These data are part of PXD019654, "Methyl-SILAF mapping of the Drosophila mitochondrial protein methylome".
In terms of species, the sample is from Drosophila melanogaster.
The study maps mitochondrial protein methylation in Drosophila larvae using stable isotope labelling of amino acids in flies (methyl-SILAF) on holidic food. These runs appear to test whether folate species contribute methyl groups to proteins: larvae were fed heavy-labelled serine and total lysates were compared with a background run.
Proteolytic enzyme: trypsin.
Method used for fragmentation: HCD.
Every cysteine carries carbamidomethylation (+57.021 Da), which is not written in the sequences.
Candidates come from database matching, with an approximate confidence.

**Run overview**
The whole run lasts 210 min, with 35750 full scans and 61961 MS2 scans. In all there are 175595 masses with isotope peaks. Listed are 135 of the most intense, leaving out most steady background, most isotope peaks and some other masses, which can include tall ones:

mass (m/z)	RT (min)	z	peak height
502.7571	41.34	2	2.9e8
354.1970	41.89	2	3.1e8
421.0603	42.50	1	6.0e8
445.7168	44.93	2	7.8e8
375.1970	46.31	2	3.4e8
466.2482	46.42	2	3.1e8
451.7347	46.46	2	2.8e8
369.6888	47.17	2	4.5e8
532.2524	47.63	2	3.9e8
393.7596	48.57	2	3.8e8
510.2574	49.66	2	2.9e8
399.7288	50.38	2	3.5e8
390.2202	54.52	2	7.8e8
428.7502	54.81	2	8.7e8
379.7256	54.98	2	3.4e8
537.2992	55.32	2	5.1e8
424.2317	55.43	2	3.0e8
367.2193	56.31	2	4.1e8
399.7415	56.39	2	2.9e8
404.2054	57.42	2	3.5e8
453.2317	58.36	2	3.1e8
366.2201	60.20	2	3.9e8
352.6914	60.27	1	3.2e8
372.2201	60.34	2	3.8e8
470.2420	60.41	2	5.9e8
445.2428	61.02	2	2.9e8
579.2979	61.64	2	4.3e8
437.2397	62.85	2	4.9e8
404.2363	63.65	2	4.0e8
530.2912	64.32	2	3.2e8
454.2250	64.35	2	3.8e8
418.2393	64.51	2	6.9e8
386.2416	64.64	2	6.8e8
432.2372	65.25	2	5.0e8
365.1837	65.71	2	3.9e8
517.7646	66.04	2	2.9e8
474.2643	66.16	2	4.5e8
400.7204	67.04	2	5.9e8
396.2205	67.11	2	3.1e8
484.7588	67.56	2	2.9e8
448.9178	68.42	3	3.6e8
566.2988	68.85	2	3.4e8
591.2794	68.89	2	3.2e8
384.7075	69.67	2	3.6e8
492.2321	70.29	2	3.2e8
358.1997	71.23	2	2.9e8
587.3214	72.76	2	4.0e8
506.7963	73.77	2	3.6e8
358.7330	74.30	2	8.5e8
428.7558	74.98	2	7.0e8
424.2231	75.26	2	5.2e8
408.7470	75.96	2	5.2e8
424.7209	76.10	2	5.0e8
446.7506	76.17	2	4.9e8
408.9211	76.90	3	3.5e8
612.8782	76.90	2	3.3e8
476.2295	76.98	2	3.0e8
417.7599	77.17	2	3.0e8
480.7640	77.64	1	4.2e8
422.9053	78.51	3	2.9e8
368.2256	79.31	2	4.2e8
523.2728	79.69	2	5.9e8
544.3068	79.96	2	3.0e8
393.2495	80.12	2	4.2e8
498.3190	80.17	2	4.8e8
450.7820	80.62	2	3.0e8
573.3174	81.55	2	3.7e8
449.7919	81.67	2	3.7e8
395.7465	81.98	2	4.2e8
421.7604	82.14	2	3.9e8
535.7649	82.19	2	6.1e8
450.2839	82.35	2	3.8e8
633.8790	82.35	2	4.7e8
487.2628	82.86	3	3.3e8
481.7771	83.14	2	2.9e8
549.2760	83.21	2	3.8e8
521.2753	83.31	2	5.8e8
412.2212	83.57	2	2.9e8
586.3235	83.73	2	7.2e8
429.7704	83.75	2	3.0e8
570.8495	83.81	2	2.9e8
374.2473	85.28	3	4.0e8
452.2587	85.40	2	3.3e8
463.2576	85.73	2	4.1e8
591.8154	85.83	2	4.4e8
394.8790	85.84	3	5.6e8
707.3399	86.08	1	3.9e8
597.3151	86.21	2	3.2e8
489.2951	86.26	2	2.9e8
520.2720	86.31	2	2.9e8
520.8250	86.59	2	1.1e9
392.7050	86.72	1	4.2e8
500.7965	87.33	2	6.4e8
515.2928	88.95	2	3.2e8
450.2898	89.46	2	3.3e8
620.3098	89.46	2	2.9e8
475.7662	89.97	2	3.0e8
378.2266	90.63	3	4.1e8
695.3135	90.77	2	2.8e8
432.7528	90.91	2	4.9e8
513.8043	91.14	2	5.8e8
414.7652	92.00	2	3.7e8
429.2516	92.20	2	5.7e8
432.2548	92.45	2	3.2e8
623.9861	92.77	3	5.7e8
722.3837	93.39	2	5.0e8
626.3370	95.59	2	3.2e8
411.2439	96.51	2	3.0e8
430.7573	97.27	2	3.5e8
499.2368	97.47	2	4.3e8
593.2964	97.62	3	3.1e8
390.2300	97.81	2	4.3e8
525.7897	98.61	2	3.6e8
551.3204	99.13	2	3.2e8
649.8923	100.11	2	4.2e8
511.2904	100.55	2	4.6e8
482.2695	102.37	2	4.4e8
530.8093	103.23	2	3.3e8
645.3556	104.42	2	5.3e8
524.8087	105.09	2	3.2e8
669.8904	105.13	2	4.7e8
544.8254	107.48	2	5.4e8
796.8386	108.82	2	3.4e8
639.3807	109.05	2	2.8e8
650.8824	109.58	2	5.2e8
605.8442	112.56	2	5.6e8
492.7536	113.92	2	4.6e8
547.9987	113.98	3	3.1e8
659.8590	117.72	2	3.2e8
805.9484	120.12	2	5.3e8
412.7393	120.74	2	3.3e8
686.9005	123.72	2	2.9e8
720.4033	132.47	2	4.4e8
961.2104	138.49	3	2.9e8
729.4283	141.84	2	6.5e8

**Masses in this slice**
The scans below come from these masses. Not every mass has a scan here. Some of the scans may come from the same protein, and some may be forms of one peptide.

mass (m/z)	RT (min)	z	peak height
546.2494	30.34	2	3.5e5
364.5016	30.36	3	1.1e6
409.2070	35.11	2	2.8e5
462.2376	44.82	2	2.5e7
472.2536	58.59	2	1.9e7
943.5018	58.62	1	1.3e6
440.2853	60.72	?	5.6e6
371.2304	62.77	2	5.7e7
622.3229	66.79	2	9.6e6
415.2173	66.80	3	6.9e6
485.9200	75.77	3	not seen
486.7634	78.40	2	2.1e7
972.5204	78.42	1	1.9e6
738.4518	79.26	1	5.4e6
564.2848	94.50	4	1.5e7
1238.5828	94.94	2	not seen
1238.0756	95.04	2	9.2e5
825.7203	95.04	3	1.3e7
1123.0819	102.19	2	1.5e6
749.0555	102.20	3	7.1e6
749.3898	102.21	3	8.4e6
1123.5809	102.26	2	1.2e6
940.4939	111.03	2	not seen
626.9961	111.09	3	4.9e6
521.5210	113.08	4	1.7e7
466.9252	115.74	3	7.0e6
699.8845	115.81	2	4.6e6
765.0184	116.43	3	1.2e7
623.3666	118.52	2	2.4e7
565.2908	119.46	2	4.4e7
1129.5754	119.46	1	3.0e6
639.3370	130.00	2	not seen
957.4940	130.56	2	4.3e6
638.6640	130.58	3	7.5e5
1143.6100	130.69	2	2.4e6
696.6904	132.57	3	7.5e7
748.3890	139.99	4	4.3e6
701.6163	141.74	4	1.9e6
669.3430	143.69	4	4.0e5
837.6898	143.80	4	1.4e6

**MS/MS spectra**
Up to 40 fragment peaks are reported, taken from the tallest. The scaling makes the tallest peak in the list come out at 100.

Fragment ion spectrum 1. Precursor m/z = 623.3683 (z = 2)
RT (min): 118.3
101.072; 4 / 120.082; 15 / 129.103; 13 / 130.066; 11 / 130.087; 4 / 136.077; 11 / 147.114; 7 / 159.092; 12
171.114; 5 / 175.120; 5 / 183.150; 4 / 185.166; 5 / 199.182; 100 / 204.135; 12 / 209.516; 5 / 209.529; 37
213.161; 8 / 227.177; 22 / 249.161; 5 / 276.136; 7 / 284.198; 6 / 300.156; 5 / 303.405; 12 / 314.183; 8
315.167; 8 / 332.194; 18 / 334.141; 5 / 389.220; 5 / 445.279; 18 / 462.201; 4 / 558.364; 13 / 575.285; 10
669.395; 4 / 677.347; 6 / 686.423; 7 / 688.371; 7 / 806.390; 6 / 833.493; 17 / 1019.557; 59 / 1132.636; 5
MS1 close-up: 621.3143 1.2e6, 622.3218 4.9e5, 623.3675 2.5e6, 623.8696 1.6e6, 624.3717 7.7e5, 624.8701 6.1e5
Sequences that fit:
- LIGEFQLLQGK (99%)
Annotated peaks:
101.072  imm Q
120.082  imm F
129.103  y1-H2O
130.087  y1-NH3
147.114  y1
171.114  int. IG
199.182  a2
204.135  y2
227.177  b2
276.136  int. FQ
284.198  b3
300.156  int. IGE
314.183  y3-H2O
315.167  y3-NH3
332.194  y3
334.141  int. GEF
389.220  int. FQL
445.279  y4
462.201  int. GEFQ
558.364  y5
669.395  y6-NH3
686.423  y6
688.371  b6
833.493  y7
1019.557  y9
1132.636  y10

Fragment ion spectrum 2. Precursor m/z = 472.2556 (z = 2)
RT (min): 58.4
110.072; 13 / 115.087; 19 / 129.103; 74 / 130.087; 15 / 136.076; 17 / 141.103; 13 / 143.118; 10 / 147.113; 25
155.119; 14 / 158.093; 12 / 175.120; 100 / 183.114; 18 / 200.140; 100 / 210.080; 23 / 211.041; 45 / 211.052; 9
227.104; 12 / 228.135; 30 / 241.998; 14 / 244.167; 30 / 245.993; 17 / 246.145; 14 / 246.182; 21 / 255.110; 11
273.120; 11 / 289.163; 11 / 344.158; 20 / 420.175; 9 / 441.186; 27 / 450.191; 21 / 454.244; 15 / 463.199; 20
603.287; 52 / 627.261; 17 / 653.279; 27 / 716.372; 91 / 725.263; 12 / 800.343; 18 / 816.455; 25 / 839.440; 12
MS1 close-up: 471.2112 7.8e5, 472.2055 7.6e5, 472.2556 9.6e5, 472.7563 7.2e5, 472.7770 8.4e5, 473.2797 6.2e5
Sequences that fit:
- NILGQENR (98%)
Annotated peaks:
158.093  y1-NH3
175.120  y1
200.140  a2
228.135  b2
289.163  y2
603.287  y5
716.372  y6

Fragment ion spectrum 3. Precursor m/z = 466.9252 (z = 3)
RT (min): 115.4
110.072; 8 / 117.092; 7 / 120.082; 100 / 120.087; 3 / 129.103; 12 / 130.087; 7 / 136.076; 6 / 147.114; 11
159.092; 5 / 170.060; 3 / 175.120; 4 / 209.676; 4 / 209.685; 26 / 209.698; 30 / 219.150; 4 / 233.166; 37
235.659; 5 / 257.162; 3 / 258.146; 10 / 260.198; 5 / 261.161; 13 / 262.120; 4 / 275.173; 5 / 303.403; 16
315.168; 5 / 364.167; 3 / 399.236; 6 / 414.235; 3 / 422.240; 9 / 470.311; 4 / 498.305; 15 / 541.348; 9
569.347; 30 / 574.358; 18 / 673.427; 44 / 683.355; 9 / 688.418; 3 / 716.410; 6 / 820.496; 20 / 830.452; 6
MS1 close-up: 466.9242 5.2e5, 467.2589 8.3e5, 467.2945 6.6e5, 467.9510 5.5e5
Sequences that fit:
- LREVAFNFFQK (99%)
Annotated peaks:
120.082  imm F
129.103  y1-H2O
130.087  y1-NH3
147.114  y1
257.162  y2-H2O
258.146  y2-NH3
262.120  int. FN
275.173  y2
399.236  b3
422.240  y3
470.311  a4
498.305  b4
541.348  a5
569.347  b5
683.355  y5
688.418  a6
716.410  b6
830.452  b7

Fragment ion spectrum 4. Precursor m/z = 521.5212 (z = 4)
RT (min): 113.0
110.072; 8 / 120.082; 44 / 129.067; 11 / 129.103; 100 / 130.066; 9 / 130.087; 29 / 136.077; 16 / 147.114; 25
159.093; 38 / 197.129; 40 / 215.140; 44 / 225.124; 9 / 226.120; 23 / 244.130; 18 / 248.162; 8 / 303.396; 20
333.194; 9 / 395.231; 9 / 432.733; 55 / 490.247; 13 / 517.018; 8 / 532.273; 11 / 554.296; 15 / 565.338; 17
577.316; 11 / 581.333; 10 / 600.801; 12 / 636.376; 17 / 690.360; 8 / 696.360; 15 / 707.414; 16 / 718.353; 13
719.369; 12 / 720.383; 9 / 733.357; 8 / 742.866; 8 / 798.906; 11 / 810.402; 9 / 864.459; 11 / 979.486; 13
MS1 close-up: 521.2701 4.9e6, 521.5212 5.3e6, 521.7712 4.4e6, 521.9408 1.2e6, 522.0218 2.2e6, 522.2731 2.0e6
Sequences that fit:
- EIDKLDNFKDMRPFWK isolated at M+1 (90%)
Annotated peaks:
120.082  imm F
129.103  y1-H2O
130.087  y1-NH3
147.114  y1
159.093  imm W
215.140  a2
225.124  b2-H2O
244.130  int. DK
333.194  y2
432.733  y6^2
490.247  y7^2
517.018  prec-NH3^4
532.273  int. MRPF
554.296  y8^2
577.316  y4
581.333  b5-H2O
600.801  b10-H2O^2
696.360  b6-H2O
733.357  y11-H2O^2
798.906  y12^2
810.402  b7-H2O
864.459  y6
979.486  y7

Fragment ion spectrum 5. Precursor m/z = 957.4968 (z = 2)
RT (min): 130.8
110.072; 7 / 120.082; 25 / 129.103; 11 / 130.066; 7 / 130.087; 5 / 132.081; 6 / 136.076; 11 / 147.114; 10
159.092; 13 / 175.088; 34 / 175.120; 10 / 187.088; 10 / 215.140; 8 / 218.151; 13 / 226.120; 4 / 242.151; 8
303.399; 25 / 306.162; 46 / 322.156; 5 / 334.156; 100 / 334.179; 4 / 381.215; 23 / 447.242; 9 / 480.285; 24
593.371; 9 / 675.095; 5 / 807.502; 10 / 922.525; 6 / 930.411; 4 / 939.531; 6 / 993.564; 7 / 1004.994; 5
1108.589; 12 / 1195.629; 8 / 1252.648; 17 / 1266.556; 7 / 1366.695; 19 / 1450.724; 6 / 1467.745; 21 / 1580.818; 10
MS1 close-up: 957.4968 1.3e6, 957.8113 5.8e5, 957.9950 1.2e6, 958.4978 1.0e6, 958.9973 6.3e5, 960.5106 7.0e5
Sequences that fit:
- FWITNGSDADTLIVYAK (90%)
Annotated peaks:
120.082  imm F
129.103  y1-H2O
130.087  y1-NH3
136.076  imm Y
147.114  y1
159.092  imm W
215.140  int. IT
218.151  y2
306.162  a2
334.156  b2
334.179  int. VYA
381.215  y3
447.242  b3
480.285  y4
593.371  y5
807.502  y7
922.525  y8
993.564  y9
1108.589  y10
1195.629  y11
1252.648  y12
1366.695  y13
1450.724  y14-NH3
1467.745  y14
1580.818  y15

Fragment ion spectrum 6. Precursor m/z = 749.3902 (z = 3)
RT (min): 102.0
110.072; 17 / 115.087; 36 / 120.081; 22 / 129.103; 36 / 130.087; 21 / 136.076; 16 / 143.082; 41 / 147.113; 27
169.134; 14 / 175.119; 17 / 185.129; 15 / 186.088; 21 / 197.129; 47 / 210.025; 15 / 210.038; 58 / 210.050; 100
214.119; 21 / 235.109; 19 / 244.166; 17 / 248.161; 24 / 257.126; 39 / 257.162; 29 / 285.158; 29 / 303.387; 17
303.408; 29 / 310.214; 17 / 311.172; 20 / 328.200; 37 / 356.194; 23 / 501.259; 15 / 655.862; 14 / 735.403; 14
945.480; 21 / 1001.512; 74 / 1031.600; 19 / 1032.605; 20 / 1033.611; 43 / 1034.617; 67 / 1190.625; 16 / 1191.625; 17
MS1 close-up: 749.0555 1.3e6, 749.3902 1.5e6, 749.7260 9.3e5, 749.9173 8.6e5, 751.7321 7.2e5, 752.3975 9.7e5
Sequences that fit:
- AAGGVALSYGAHSNLCINQLTK isolated at M+1 (90%)
Annotated peaks:
110.072  imm H
115.087  a2
129.103  y1-H2O
130.087  y1-NH3
136.076  imm Y
143.082  b2
147.113  y1
186.088  int. AGG
214.119  int. GGV
248.161  y2
257.126  b4
285.158  int. AGGV
328.200  a5
356.194  b5
945.480  y17^2
1190.625  y10
1191.625  y10 isotope

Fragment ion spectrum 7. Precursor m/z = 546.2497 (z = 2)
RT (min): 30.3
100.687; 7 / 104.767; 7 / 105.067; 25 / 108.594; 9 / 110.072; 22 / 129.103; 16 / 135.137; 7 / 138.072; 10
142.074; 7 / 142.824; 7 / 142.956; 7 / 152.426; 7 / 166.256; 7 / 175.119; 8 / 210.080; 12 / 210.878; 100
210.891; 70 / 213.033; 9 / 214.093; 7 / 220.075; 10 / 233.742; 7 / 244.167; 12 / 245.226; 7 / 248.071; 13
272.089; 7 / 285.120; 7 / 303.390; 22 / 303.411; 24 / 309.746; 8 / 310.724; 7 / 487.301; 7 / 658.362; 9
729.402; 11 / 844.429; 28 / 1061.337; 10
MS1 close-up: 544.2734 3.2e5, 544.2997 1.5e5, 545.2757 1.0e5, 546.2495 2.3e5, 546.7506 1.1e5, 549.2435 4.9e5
Sequences that fit:
- SCDAGNRSPK (99%)
Annotated peaks:
129.103  y1-H2O
220.075  a2
244.167  y2
248.071  b2
487.301  y4
658.362  y6
729.402  y7
844.429  y8

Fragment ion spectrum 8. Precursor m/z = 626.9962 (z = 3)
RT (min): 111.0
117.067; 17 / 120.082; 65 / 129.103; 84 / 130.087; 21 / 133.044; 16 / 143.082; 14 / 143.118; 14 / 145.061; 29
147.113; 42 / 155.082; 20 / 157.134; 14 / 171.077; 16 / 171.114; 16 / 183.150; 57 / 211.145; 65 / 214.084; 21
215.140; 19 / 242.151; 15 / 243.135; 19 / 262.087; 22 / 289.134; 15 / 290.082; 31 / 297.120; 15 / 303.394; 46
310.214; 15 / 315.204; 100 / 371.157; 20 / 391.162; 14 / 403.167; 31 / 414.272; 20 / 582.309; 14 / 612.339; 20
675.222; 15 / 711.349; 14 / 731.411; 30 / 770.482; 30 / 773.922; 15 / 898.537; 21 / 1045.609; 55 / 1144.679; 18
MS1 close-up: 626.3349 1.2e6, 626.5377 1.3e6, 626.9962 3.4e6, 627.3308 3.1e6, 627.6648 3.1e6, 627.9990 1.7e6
Sequences that fit:
- GSSTCELVFQDLKVPAK (99%)
Annotated peaks:
117.067  a2
120.082  imm F
129.103  y1-H2O
130.087  y1-NH3
133.044  imm C(cam)
145.061  b2
147.113  y1
214.084  b3-H2O
215.140  int. EL-CO
243.135  int. EL
262.087  int. TC
290.082  int. CE
315.204  y3
391.162  int. FQD
403.167  int. CEL
414.272  y4
770.482  y7
773.922  y13^2
898.537  y8
1045.609  y9
1144.679  y10

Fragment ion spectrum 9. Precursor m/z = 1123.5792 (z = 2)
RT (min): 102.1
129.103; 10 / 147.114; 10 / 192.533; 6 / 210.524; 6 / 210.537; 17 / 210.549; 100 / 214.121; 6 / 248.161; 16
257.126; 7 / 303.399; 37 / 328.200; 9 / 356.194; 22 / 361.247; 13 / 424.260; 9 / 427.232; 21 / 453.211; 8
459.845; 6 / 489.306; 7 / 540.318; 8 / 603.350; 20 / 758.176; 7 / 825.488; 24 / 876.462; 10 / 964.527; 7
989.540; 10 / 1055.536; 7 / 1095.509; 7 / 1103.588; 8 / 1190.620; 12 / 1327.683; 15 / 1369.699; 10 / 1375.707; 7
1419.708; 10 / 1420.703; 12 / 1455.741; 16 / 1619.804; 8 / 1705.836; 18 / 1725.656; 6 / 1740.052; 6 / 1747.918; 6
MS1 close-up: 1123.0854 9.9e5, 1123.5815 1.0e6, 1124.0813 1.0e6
Sequences that fit:
- AAGGVALSYGAHSNLCINQLTK isolated at M+1 (99%)
Annotated peaks:
129.103  y1-H2O
147.114  y1
214.121  int. GGV
248.161  y2
257.126  b4
328.200  a5
356.194  b5
361.247  y3
427.232  b6
489.306  y4
540.318  b7
603.350  y5
876.462  y7
989.540  y8
1055.536  b12
1103.588  y9
1190.620  y10
1327.683  y11
1369.699  b15
1455.741  y13
1705.836  y15

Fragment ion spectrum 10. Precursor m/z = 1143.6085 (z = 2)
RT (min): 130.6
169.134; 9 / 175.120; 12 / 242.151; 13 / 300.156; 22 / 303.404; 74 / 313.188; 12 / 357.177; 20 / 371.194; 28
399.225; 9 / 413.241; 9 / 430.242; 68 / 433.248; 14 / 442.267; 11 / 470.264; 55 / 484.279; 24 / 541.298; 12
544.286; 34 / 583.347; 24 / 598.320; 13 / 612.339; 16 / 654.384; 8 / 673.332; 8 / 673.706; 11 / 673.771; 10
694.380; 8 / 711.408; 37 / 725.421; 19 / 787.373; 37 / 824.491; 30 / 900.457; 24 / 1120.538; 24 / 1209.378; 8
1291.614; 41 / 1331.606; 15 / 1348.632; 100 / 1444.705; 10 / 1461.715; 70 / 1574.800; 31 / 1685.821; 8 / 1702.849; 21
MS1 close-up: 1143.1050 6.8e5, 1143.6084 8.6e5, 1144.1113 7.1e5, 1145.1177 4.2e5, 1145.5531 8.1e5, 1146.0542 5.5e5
Sequences that fit:
- VALDAIQILGGNGYINENPTGR isolated at M+1 (99%)
Annotated peaks:
175.120  y1
242.151  int. IQ
300.156  int. ALD
313.188  int. AIQ
357.177  int. INE
371.194  int. ALDA
399.225  b4
413.241  int. LDAI
430.242  y4
442.267  a5
470.264  b5
544.286  y5
583.347  b6
673.332  y6
694.380  b7-NH3
711.408  b7
787.373  y7
824.491  b8
900.457  y8
1120.538  y10
1291.614  y12
1331.606  y13-NH3
1348.632  y13
1461.715  y14
1574.800  y15
1685.821  y16-NH3
1702.849  y16

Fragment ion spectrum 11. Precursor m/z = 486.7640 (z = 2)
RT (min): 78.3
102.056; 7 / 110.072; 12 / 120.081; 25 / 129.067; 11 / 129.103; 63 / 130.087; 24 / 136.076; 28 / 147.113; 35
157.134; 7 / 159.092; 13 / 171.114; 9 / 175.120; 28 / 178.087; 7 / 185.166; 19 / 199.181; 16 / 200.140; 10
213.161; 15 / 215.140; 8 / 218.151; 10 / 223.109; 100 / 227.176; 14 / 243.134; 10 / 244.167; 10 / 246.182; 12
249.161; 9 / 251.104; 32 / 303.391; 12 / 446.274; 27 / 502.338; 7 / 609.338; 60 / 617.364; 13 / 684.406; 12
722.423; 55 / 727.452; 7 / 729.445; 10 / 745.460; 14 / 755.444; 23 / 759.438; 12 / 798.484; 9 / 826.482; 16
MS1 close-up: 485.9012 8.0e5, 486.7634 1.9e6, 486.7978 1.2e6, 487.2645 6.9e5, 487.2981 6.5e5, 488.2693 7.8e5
Sequences that fit:
- SYLYTVAR (99%)
Annotated peaks:
136.076  imm Y
171.114  int. VA
175.120  y1
223.109  a2
251.104  b2
446.274  y4
609.338  y5
722.423  y6

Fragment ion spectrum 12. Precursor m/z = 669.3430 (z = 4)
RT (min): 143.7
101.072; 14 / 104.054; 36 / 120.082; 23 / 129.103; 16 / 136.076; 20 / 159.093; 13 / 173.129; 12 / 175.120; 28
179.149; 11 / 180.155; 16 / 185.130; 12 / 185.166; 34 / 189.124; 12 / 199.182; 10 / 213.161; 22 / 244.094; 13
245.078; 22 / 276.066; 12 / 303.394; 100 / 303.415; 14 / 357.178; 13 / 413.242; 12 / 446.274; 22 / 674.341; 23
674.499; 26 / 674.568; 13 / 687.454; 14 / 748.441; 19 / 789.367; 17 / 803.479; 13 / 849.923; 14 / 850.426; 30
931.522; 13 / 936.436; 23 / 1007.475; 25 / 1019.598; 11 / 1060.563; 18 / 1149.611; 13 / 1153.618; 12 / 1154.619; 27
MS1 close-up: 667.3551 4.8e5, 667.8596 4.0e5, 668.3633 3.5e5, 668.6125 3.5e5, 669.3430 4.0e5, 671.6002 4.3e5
Sequences that fit:
- LVLAAGPVGLMQAACDVAFDYAHQR isolated at M+1 (90%)
Annotated peaks:
101.072  imm Q
104.054  imm M
120.082  imm F
136.076  imm Y
175.120  y1
185.166  a2
213.161  b2
674.341  y5
789.367  y6
936.436  y7
1007.475  y8

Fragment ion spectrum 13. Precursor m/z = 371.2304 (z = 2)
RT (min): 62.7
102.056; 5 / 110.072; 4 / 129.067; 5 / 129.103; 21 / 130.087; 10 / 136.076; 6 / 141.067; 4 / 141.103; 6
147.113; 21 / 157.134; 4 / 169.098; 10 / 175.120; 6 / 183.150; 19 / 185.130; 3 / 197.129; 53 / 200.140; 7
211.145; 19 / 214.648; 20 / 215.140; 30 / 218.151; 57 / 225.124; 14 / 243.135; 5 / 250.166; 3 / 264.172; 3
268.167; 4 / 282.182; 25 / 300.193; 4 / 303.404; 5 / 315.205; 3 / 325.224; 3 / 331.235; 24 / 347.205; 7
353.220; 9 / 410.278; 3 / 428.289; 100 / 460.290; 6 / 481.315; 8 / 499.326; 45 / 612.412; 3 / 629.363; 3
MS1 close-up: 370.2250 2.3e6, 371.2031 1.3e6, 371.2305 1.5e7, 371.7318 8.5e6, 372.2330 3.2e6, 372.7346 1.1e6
Sequences that fit:
- ELAPLAK (99%)
Annotated peaks:
102.056  a1
129.103  y1-H2O
130.087  y1-NH3
141.103  int. AP-CO
147.113  y1
157.134  int. LA-CO
169.098  int. AP
183.150  int. PL-CO
185.130  int. LA
200.140  y2-H2O
211.145  int. PL
214.648  y4^2
215.140  a2
218.151  y2
225.124  b2-H2O
243.135  b2
250.166  y5^2
282.182  int. LAP
331.235  y3
353.220  int. APLA
410.278  y4-H2O
428.289  y4
499.326  y5
612.412  y6

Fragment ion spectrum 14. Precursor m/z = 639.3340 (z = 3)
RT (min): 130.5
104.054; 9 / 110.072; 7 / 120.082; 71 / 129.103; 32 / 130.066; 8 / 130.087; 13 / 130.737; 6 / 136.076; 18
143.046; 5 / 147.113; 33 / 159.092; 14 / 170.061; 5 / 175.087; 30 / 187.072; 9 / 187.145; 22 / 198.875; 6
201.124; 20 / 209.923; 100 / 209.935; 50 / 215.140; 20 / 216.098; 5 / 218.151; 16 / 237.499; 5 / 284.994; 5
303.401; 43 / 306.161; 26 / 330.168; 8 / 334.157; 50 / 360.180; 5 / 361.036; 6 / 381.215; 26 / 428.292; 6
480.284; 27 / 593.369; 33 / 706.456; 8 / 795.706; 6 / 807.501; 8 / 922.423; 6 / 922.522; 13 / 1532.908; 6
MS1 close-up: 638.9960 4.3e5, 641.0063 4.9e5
Sequences that fit:
- FWITNGSDADTLIVYAK isolated at M+2 (98%)
Annotated peaks:
120.082  imm F
129.103  y1-H2O
130.087  y1-NH3
136.076  imm Y
147.113  y1
159.092  imm W
187.072  int. DA
187.145  int. IT-CO
201.124  y2-NH3
215.140  int. IT
216.098  int. TN
218.151  y2
306.161  a2
330.168  int. DTL
334.157  b2
381.215  y3
480.284  y4
593.369  y5
706.456  y6
807.501  y7
922.522  y8

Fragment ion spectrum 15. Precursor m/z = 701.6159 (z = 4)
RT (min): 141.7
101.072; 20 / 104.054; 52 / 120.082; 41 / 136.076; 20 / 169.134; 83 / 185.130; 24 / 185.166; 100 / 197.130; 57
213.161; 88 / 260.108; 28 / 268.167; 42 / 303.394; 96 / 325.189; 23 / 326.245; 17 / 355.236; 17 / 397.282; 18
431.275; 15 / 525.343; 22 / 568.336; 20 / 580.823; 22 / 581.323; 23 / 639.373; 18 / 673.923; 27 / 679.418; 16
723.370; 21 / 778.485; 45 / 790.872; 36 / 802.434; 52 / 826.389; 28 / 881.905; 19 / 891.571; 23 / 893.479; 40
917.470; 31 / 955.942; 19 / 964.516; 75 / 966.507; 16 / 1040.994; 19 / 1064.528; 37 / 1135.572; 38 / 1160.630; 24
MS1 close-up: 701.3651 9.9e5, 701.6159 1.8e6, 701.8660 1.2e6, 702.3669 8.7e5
Sequences that fit:
- LVLAAGPVGLMQAACDVAFDYAHQRK isolated at M+2 (99%)
Annotated peaks:
101.072  imm Q
104.054  imm M
120.082  imm F
136.076  imm Y
169.134  int. PV-CO
185.130  int. LA
185.166  a2
197.130  int. PV
213.161  b2
260.108  int. MQ
325.189  int. AGPV
326.245  b3
355.236  int. VLAA
397.282  b4
431.275  y3
525.343  b6
568.336  y4
639.373  y5
778.485  b9
790.872  y13^2
802.434  y6
826.389  y14^2
881.905  y15-NH3^2
891.571  b10
917.470  y7
955.942  y16^2
1040.994  y18^2
1064.528  y8
1135.572  y9

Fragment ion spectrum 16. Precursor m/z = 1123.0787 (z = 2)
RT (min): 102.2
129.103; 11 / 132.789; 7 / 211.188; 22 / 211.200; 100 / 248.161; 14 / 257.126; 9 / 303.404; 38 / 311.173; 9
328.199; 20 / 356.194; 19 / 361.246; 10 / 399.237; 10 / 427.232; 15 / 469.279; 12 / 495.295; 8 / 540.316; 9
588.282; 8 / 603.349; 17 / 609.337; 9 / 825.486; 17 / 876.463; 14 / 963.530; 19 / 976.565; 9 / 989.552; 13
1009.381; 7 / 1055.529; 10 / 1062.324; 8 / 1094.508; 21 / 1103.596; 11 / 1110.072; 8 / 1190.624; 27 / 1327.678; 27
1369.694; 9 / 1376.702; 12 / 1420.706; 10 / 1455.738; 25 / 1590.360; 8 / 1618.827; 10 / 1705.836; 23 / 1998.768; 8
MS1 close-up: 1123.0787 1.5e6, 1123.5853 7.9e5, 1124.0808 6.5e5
Sequences that fit:
- AAGGVALSYGAHSNLCINQLTK (99%)
Annotated peaks:
129.103  y1-H2O
248.161  y2
257.126  b4
328.199  a5
356.194  b5
361.246  y3
399.237  a6
427.232  b6
469.279  int. INQL
540.316  b7
603.349  y5
609.337  b8-H2O
876.463  y7
989.552  y8
1055.529  b12
1103.596  y9
1190.624  y10
1327.678  y11
1369.694  b15
1455.738  y13
1705.836  y15

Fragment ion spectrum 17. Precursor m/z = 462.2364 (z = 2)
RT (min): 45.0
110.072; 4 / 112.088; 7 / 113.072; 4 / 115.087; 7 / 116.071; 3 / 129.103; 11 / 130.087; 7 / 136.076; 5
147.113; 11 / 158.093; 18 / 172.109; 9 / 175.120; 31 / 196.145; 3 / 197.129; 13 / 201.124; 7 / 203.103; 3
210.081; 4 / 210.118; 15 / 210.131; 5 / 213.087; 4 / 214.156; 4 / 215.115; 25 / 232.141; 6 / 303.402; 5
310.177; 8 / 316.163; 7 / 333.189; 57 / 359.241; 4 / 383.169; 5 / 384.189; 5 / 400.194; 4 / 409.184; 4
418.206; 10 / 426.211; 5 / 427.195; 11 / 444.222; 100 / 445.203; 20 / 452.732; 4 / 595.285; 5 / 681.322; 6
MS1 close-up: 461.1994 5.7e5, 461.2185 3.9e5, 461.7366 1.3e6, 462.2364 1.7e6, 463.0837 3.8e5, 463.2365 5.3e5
Sequences that fit:
- QLNQEYK isolated at M+1 (70%)
- something else (30%)
Annotated peaks:
129.103  y1-H2O
130.087  y1-NH3
136.076  imm Y
147.113  y1
214.156  a2
310.177  y2
452.732  prec-H2O^2
595.285  b5-H2O
681.322  y5

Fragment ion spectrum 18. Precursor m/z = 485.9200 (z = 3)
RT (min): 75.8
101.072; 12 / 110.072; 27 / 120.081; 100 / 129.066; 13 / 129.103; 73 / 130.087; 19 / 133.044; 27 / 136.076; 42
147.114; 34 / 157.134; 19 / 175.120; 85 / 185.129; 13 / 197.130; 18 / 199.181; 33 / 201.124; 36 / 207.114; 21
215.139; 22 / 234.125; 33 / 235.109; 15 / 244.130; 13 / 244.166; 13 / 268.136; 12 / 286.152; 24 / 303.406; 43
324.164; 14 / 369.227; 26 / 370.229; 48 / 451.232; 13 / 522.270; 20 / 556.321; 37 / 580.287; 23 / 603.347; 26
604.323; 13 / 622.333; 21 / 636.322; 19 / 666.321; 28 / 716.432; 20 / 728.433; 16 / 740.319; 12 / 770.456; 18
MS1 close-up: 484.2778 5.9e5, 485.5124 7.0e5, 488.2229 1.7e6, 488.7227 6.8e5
Sequences that fit:
- GAHSNLCINQLTK (90%)
Annotated peaks:
101.072  a2
110.072  imm H
129.066  b2
129.103  y1-H2O
130.087  y1-NH3
133.044  imm C(cam)
147.114  y1
580.287  b6
603.347  y5
716.432  y6
740.319  b7

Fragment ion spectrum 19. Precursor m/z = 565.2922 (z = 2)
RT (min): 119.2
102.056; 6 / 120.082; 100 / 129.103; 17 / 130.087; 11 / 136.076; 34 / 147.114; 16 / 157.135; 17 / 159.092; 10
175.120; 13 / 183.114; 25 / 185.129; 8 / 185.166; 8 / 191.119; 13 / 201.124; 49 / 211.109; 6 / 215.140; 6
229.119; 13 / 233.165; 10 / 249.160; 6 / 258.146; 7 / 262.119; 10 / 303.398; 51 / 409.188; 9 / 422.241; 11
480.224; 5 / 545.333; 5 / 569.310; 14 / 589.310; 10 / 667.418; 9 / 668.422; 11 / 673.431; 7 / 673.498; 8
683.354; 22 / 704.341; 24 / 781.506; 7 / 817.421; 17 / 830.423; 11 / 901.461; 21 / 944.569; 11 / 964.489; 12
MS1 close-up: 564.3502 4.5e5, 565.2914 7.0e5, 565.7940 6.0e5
Against scan 3, this peptide measures about 269.18 Da lighter. Recurring here: scan 3's y1, y3 and y5. Shifted by that mass: scan 3's b4 to 229.119 (b2 here).
Sequences that fit:
- EVAFNFFQK (99%)
Annotated peaks:
102.056  a1
120.082  imm F
129.103  y1-H2O
130.087  y1-NH3
147.114  y1
201.124  a2
211.109  b2-H2O
229.119  b2
258.146  y2-NH3
262.119  int. FN
409.188  int. FNF
422.241  y3
480.224  int. AFNF
569.310  y4
683.354  y5
830.423  y6
901.461  y7

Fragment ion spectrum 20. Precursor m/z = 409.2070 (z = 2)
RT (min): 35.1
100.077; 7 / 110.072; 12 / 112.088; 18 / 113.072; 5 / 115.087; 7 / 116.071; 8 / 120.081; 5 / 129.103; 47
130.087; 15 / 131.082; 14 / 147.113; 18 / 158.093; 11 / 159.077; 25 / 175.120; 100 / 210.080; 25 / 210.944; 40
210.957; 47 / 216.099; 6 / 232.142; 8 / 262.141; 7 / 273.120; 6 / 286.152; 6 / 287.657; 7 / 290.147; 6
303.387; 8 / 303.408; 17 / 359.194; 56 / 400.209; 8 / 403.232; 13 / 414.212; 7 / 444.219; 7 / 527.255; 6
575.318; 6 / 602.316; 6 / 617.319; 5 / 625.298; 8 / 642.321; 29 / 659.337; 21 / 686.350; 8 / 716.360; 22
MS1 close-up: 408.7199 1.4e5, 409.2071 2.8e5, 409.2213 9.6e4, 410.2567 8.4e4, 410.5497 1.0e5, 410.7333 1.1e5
Sequences that fit:
- TGGSGVPDK (99%)
Annotated peaks:
129.103  y1-H2O
130.087  y1-NH3
131.082  a2
147.113  y1
159.077  b2
216.099  b3
262.141  y2
359.194  y3
602.316  y6
659.337  y7
716.360  y8

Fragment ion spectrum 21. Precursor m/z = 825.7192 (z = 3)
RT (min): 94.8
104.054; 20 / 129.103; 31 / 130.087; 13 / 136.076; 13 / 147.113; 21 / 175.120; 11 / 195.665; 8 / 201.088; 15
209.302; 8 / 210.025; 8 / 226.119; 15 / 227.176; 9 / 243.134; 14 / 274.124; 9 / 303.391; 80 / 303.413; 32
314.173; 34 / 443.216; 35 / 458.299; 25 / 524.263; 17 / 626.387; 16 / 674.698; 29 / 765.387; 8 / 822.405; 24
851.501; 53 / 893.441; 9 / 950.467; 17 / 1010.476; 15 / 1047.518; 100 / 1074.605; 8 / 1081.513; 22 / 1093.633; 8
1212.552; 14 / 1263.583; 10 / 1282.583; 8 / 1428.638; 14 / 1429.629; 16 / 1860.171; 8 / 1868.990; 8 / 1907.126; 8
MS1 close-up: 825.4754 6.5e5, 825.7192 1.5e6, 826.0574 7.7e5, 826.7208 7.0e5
Sequences that fit:
- LCSGEHVGGLAMSEPGAGSDVVSMK (90%)
Annotated peaks:
104.054  imm M
129.103  y1-H2O
130.087  y1-NH3
147.113  y1
226.119  int. PGA
274.124  b2
314.173  int. DVV
524.263  y11^2
765.387  y7
822.405  y8
893.441  y9
950.467  y10
1010.476  b10
1047.518  y11
1081.513  b11
1212.552  b12
1263.583  y13
1428.638  b14

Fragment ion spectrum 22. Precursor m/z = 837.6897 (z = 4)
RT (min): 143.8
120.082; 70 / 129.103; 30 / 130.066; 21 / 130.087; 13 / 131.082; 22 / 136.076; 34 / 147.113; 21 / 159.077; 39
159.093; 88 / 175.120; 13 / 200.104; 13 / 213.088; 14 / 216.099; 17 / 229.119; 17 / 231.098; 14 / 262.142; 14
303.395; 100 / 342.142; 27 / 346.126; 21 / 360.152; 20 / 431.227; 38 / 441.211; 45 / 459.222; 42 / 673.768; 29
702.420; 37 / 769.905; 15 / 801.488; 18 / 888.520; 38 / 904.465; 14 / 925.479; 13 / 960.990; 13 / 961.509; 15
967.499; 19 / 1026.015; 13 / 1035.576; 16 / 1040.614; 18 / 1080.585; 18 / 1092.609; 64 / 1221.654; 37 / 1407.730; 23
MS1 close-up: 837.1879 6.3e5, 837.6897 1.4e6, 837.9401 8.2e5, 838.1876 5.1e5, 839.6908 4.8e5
Sequences that fit:
- TGGSGVPDKHGITAFIVETAWEGFSVAQKLDK isolated at M+2 (90%)
Annotated peaks:
120.082  imm F
129.103  y1-H2O
130.087  y1-NH3
131.082  a2
147.113  y1
159.077  b2
159.093  imm W
200.104  int. AQ
213.088  int. PD
216.099  b3
229.119  int. VE
231.098  int. ET
262.142  y2
342.142  b5-H2O
360.152  b5
431.227  a6
441.211  b6-H2O
459.222  b6
702.420  y6
769.905  b16^2
801.488  y7
888.520  y8
904.465  y16^2
925.479  b19-H2O^2
1035.576  y9
1092.609  y10
1221.654  y11
1407.730  y12

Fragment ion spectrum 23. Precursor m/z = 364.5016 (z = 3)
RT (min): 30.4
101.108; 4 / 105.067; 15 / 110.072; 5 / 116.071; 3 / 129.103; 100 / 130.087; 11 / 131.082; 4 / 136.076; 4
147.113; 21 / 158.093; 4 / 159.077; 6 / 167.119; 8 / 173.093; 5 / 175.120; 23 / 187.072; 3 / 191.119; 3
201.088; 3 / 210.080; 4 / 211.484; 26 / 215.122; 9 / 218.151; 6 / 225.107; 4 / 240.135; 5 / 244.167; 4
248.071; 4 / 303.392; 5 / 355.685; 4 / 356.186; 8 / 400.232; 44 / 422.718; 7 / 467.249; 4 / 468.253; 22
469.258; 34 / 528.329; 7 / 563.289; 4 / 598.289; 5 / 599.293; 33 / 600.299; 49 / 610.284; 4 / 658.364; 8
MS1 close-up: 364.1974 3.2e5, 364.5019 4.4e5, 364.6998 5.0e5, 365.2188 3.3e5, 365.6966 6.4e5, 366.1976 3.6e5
The same neutral mass as scan 7, at another charge and at about the same time. The peaks in common include scan 7's b2, y2 and y6.
Sequences that fit:
- SCDAGNRSPK (90%)
Annotated peaks:
101.108  imm K
129.103  y1-H2O
130.087  y1-NH3
147.113  y1
244.167  y2
248.071  b2
422.718  y8^2
658.364  y6

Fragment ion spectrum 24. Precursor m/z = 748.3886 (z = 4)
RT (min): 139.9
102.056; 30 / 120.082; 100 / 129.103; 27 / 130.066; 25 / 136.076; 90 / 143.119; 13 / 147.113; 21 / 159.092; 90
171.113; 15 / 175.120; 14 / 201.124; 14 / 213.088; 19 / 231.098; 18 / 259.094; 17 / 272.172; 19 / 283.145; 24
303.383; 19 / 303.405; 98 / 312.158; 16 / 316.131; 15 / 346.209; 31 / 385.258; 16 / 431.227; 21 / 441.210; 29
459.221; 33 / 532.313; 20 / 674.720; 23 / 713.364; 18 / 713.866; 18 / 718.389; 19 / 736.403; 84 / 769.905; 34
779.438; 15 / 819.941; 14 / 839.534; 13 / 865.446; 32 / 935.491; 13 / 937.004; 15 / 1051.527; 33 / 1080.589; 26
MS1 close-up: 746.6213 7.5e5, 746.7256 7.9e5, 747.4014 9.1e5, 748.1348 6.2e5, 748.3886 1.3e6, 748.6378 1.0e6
Sequences that fit:
- TGGSGVPDKHGITAFIVETAWEGFSVAQK isolated at M+1 (90%)
Annotated peaks:
102.056  imm E
120.082  imm F
129.103  y1-H2O
143.119  int. GI-CO
147.113  y1
159.092  imm W
171.113  int. GI
213.088  int. PD
231.098  int. ET
312.158  int. VPD
316.131  int. WE
346.209  y3
431.227  a6
441.210  b6-H2O
459.221  b6
532.313  y5
713.364  b15^2
713.866  b15^2 isotope
718.389  y7-H2O
736.403  y7
769.905  b16^2
865.446  y8
1051.527  y9

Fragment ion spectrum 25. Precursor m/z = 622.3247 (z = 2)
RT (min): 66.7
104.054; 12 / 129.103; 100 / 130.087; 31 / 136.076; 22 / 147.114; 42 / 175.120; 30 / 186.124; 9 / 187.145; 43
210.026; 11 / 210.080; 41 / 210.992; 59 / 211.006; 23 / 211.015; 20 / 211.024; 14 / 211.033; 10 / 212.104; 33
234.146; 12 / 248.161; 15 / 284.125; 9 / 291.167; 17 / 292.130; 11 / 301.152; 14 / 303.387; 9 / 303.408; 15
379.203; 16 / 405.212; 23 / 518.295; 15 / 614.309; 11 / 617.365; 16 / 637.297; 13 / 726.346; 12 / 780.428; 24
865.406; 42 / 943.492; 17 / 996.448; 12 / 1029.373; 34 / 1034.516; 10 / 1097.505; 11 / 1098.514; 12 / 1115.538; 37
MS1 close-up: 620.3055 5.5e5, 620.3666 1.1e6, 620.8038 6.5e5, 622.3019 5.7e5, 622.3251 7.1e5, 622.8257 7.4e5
Sequences that fit:
- KGDYYVLNGSK (99%)
Annotated peaks:
129.103  y1-H2O
130.087  y1-NH3
136.076  imm Y
147.114  y1
186.124  b2
234.146  y2
284.125  b3-NH3
291.167  y3
301.152  b3
405.212  y4
518.295  y5
617.365  y6
726.346  b6
780.428  y7
943.492  y8
1098.514  y10-NH3
1115.538  y10

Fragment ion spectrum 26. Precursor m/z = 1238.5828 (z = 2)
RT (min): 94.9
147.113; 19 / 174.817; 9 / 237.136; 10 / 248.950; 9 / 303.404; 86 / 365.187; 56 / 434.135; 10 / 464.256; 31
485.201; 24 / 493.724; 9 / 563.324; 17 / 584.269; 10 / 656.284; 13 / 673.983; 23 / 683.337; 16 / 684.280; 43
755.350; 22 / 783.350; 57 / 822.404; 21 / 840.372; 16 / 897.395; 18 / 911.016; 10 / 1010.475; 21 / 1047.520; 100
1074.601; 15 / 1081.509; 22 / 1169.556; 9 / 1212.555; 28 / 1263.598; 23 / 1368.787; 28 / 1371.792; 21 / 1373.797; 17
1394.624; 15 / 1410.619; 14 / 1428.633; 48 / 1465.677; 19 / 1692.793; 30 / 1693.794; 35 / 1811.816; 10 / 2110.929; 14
Sequences that fit:
- LCSGEHVGGLAMSEPGAGSDVVSMK isolated at M+1 (99%)
Annotated peaks:
147.113  y1
237.136  int. HV
365.187  y3
434.135  int. CSGE
464.256  y4
485.201  int. PGAGSD
563.324  y5
656.284  a6
684.280  b6
755.350  a7
783.350  b7
822.404  y8
840.372  b8
897.395  b9
1010.475  b10
1047.520  y11
1081.509  b11
1212.555  b12
1263.598  y13
1394.624  y14
1410.619  b14-H2O
1428.633  b14
1465.677  y15
1692.793  y18
1693.794  y18 isotope

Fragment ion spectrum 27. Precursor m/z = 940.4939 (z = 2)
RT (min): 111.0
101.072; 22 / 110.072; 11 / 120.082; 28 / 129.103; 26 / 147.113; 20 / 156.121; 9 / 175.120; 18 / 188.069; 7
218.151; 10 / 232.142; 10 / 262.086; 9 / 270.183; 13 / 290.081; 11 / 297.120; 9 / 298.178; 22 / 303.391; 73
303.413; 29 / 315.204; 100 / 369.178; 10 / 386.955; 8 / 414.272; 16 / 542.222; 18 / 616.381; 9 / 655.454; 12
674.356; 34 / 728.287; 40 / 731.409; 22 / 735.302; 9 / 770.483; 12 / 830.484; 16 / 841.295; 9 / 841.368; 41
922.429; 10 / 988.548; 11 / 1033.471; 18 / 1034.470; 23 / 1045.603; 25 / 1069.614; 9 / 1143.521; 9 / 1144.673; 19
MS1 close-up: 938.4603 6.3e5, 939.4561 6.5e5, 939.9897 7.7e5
Sequences that fit:
- GSSTCELVFQDLKVPAK isolated at M+1 (99%)
Annotated peaks:
101.072  imm Q
120.082  imm F
129.103  y1-H2O
147.113  y1
218.151  y2
298.178  y3-NH3
315.204  y3
414.272  y4
655.454  y6
735.302  b7
770.483  y7
1045.603  y9
1144.673  y10

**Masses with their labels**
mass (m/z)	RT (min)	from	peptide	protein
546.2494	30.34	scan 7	SCDAGNRSPK	Ivd
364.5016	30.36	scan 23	SCDAGNRSPK	Ivd
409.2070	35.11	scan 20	TGGSGVPDK	Ivd
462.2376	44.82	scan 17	QLNQEYK isolated at M+1 (uncertain)	Ivd, if the peptide is right
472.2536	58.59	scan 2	NILGQENR	Ivd
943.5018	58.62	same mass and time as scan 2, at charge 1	NILGQENR	Ivd
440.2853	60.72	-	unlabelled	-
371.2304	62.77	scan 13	ELAPLAK	Ivd
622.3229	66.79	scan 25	KGDYYVLNGSK	Ivd
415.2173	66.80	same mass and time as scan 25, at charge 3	KGDYYVLNGSK	Ivd
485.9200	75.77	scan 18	GAHSNLCINQLTK	Ivd
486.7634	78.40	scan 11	SYLYTVAR	Ivd
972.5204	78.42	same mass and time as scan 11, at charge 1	SYLYTVAR	Ivd
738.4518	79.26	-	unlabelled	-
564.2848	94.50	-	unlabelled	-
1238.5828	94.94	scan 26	LCSGEHVGGLAMSEPGAGSDVVSMK isolated at M+1	Ivd
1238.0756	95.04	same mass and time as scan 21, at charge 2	LCSGEHVGGLAMSEPGAGSDVVSMK	Ivd
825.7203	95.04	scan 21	LCSGEHVGGLAMSEPGAGSDVVSMK	Ivd
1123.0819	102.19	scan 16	AAGGVALSYGAHSNLCINQLTK	Ivd
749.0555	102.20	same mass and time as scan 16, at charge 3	AAGGVALSYGAHSNLCINQLTK	Ivd
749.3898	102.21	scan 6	AAGGVALSYGAHSNLCINQLTK isolated at M+1	Ivd
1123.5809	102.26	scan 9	AAGGVALSYGAHSNLCINQLTK isolated at M+1	Ivd
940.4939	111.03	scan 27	GSSTCELVFQDLKVPAK isolated at M+1	Ivd
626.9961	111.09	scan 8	GSSTCELVFQDLKVPAK	Ivd
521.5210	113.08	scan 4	EIDKLDNFKDMRPFWK isolated at M+1	Ivd
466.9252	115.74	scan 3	LREVAFNFFQK	Ivd
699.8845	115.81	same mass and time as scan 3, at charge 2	LREVAFNFFQK	Ivd
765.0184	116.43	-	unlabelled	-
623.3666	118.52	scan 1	LIGEFQLLQGK	Ivd
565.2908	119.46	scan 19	EVAFNFFQK	Ivd
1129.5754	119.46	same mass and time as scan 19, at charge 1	EVAFNFFQK	Ivd
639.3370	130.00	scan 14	FWITNGSDADTLIVYAK isolated at M+2	Ivd
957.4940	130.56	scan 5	FWITNGSDADTLIVYAK	Ivd
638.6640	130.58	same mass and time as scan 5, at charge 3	FWITNGSDADTLIVYAK	Ivd
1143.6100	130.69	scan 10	VALDAIQILGGNGYINENPTGR isolated at M+1	Ivd
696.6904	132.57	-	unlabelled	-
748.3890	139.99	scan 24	TGGSGVPDKHGITAFIVETAWEGFSVAQK isolated at M+1	Ivd
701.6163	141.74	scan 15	LVLAAGPVGLMQAACDVAFDYAHQRK isolated at M+2	Ivd
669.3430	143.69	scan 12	LVLAAGPVGLMQAACDVAFDYAHQR isolated at M+1	Ivd
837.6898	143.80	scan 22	TGGSGVPDKHGITAFIVETAWEGFSVAQKLDK isolated at M+2	Ivd

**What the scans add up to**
- Scans 1, 2, 3, 4, 5, 6, 7, 8, 9, 10, 11, 12, 13, 14, 15, 16, 18, 19, 20, 21, 22, 23, 24, 25, 26 and 27: 20 peptides of Isovaleryl-CoA dehydrogenase, mitochondrial (Ivd, Q9VSL9). These scans cover residues 46-79, 115-136, 150-174, 180-239, 244-268, 282-307, 312-322, 335-352 and 368-389 of its 420 residues. Scan 17 may belong here too.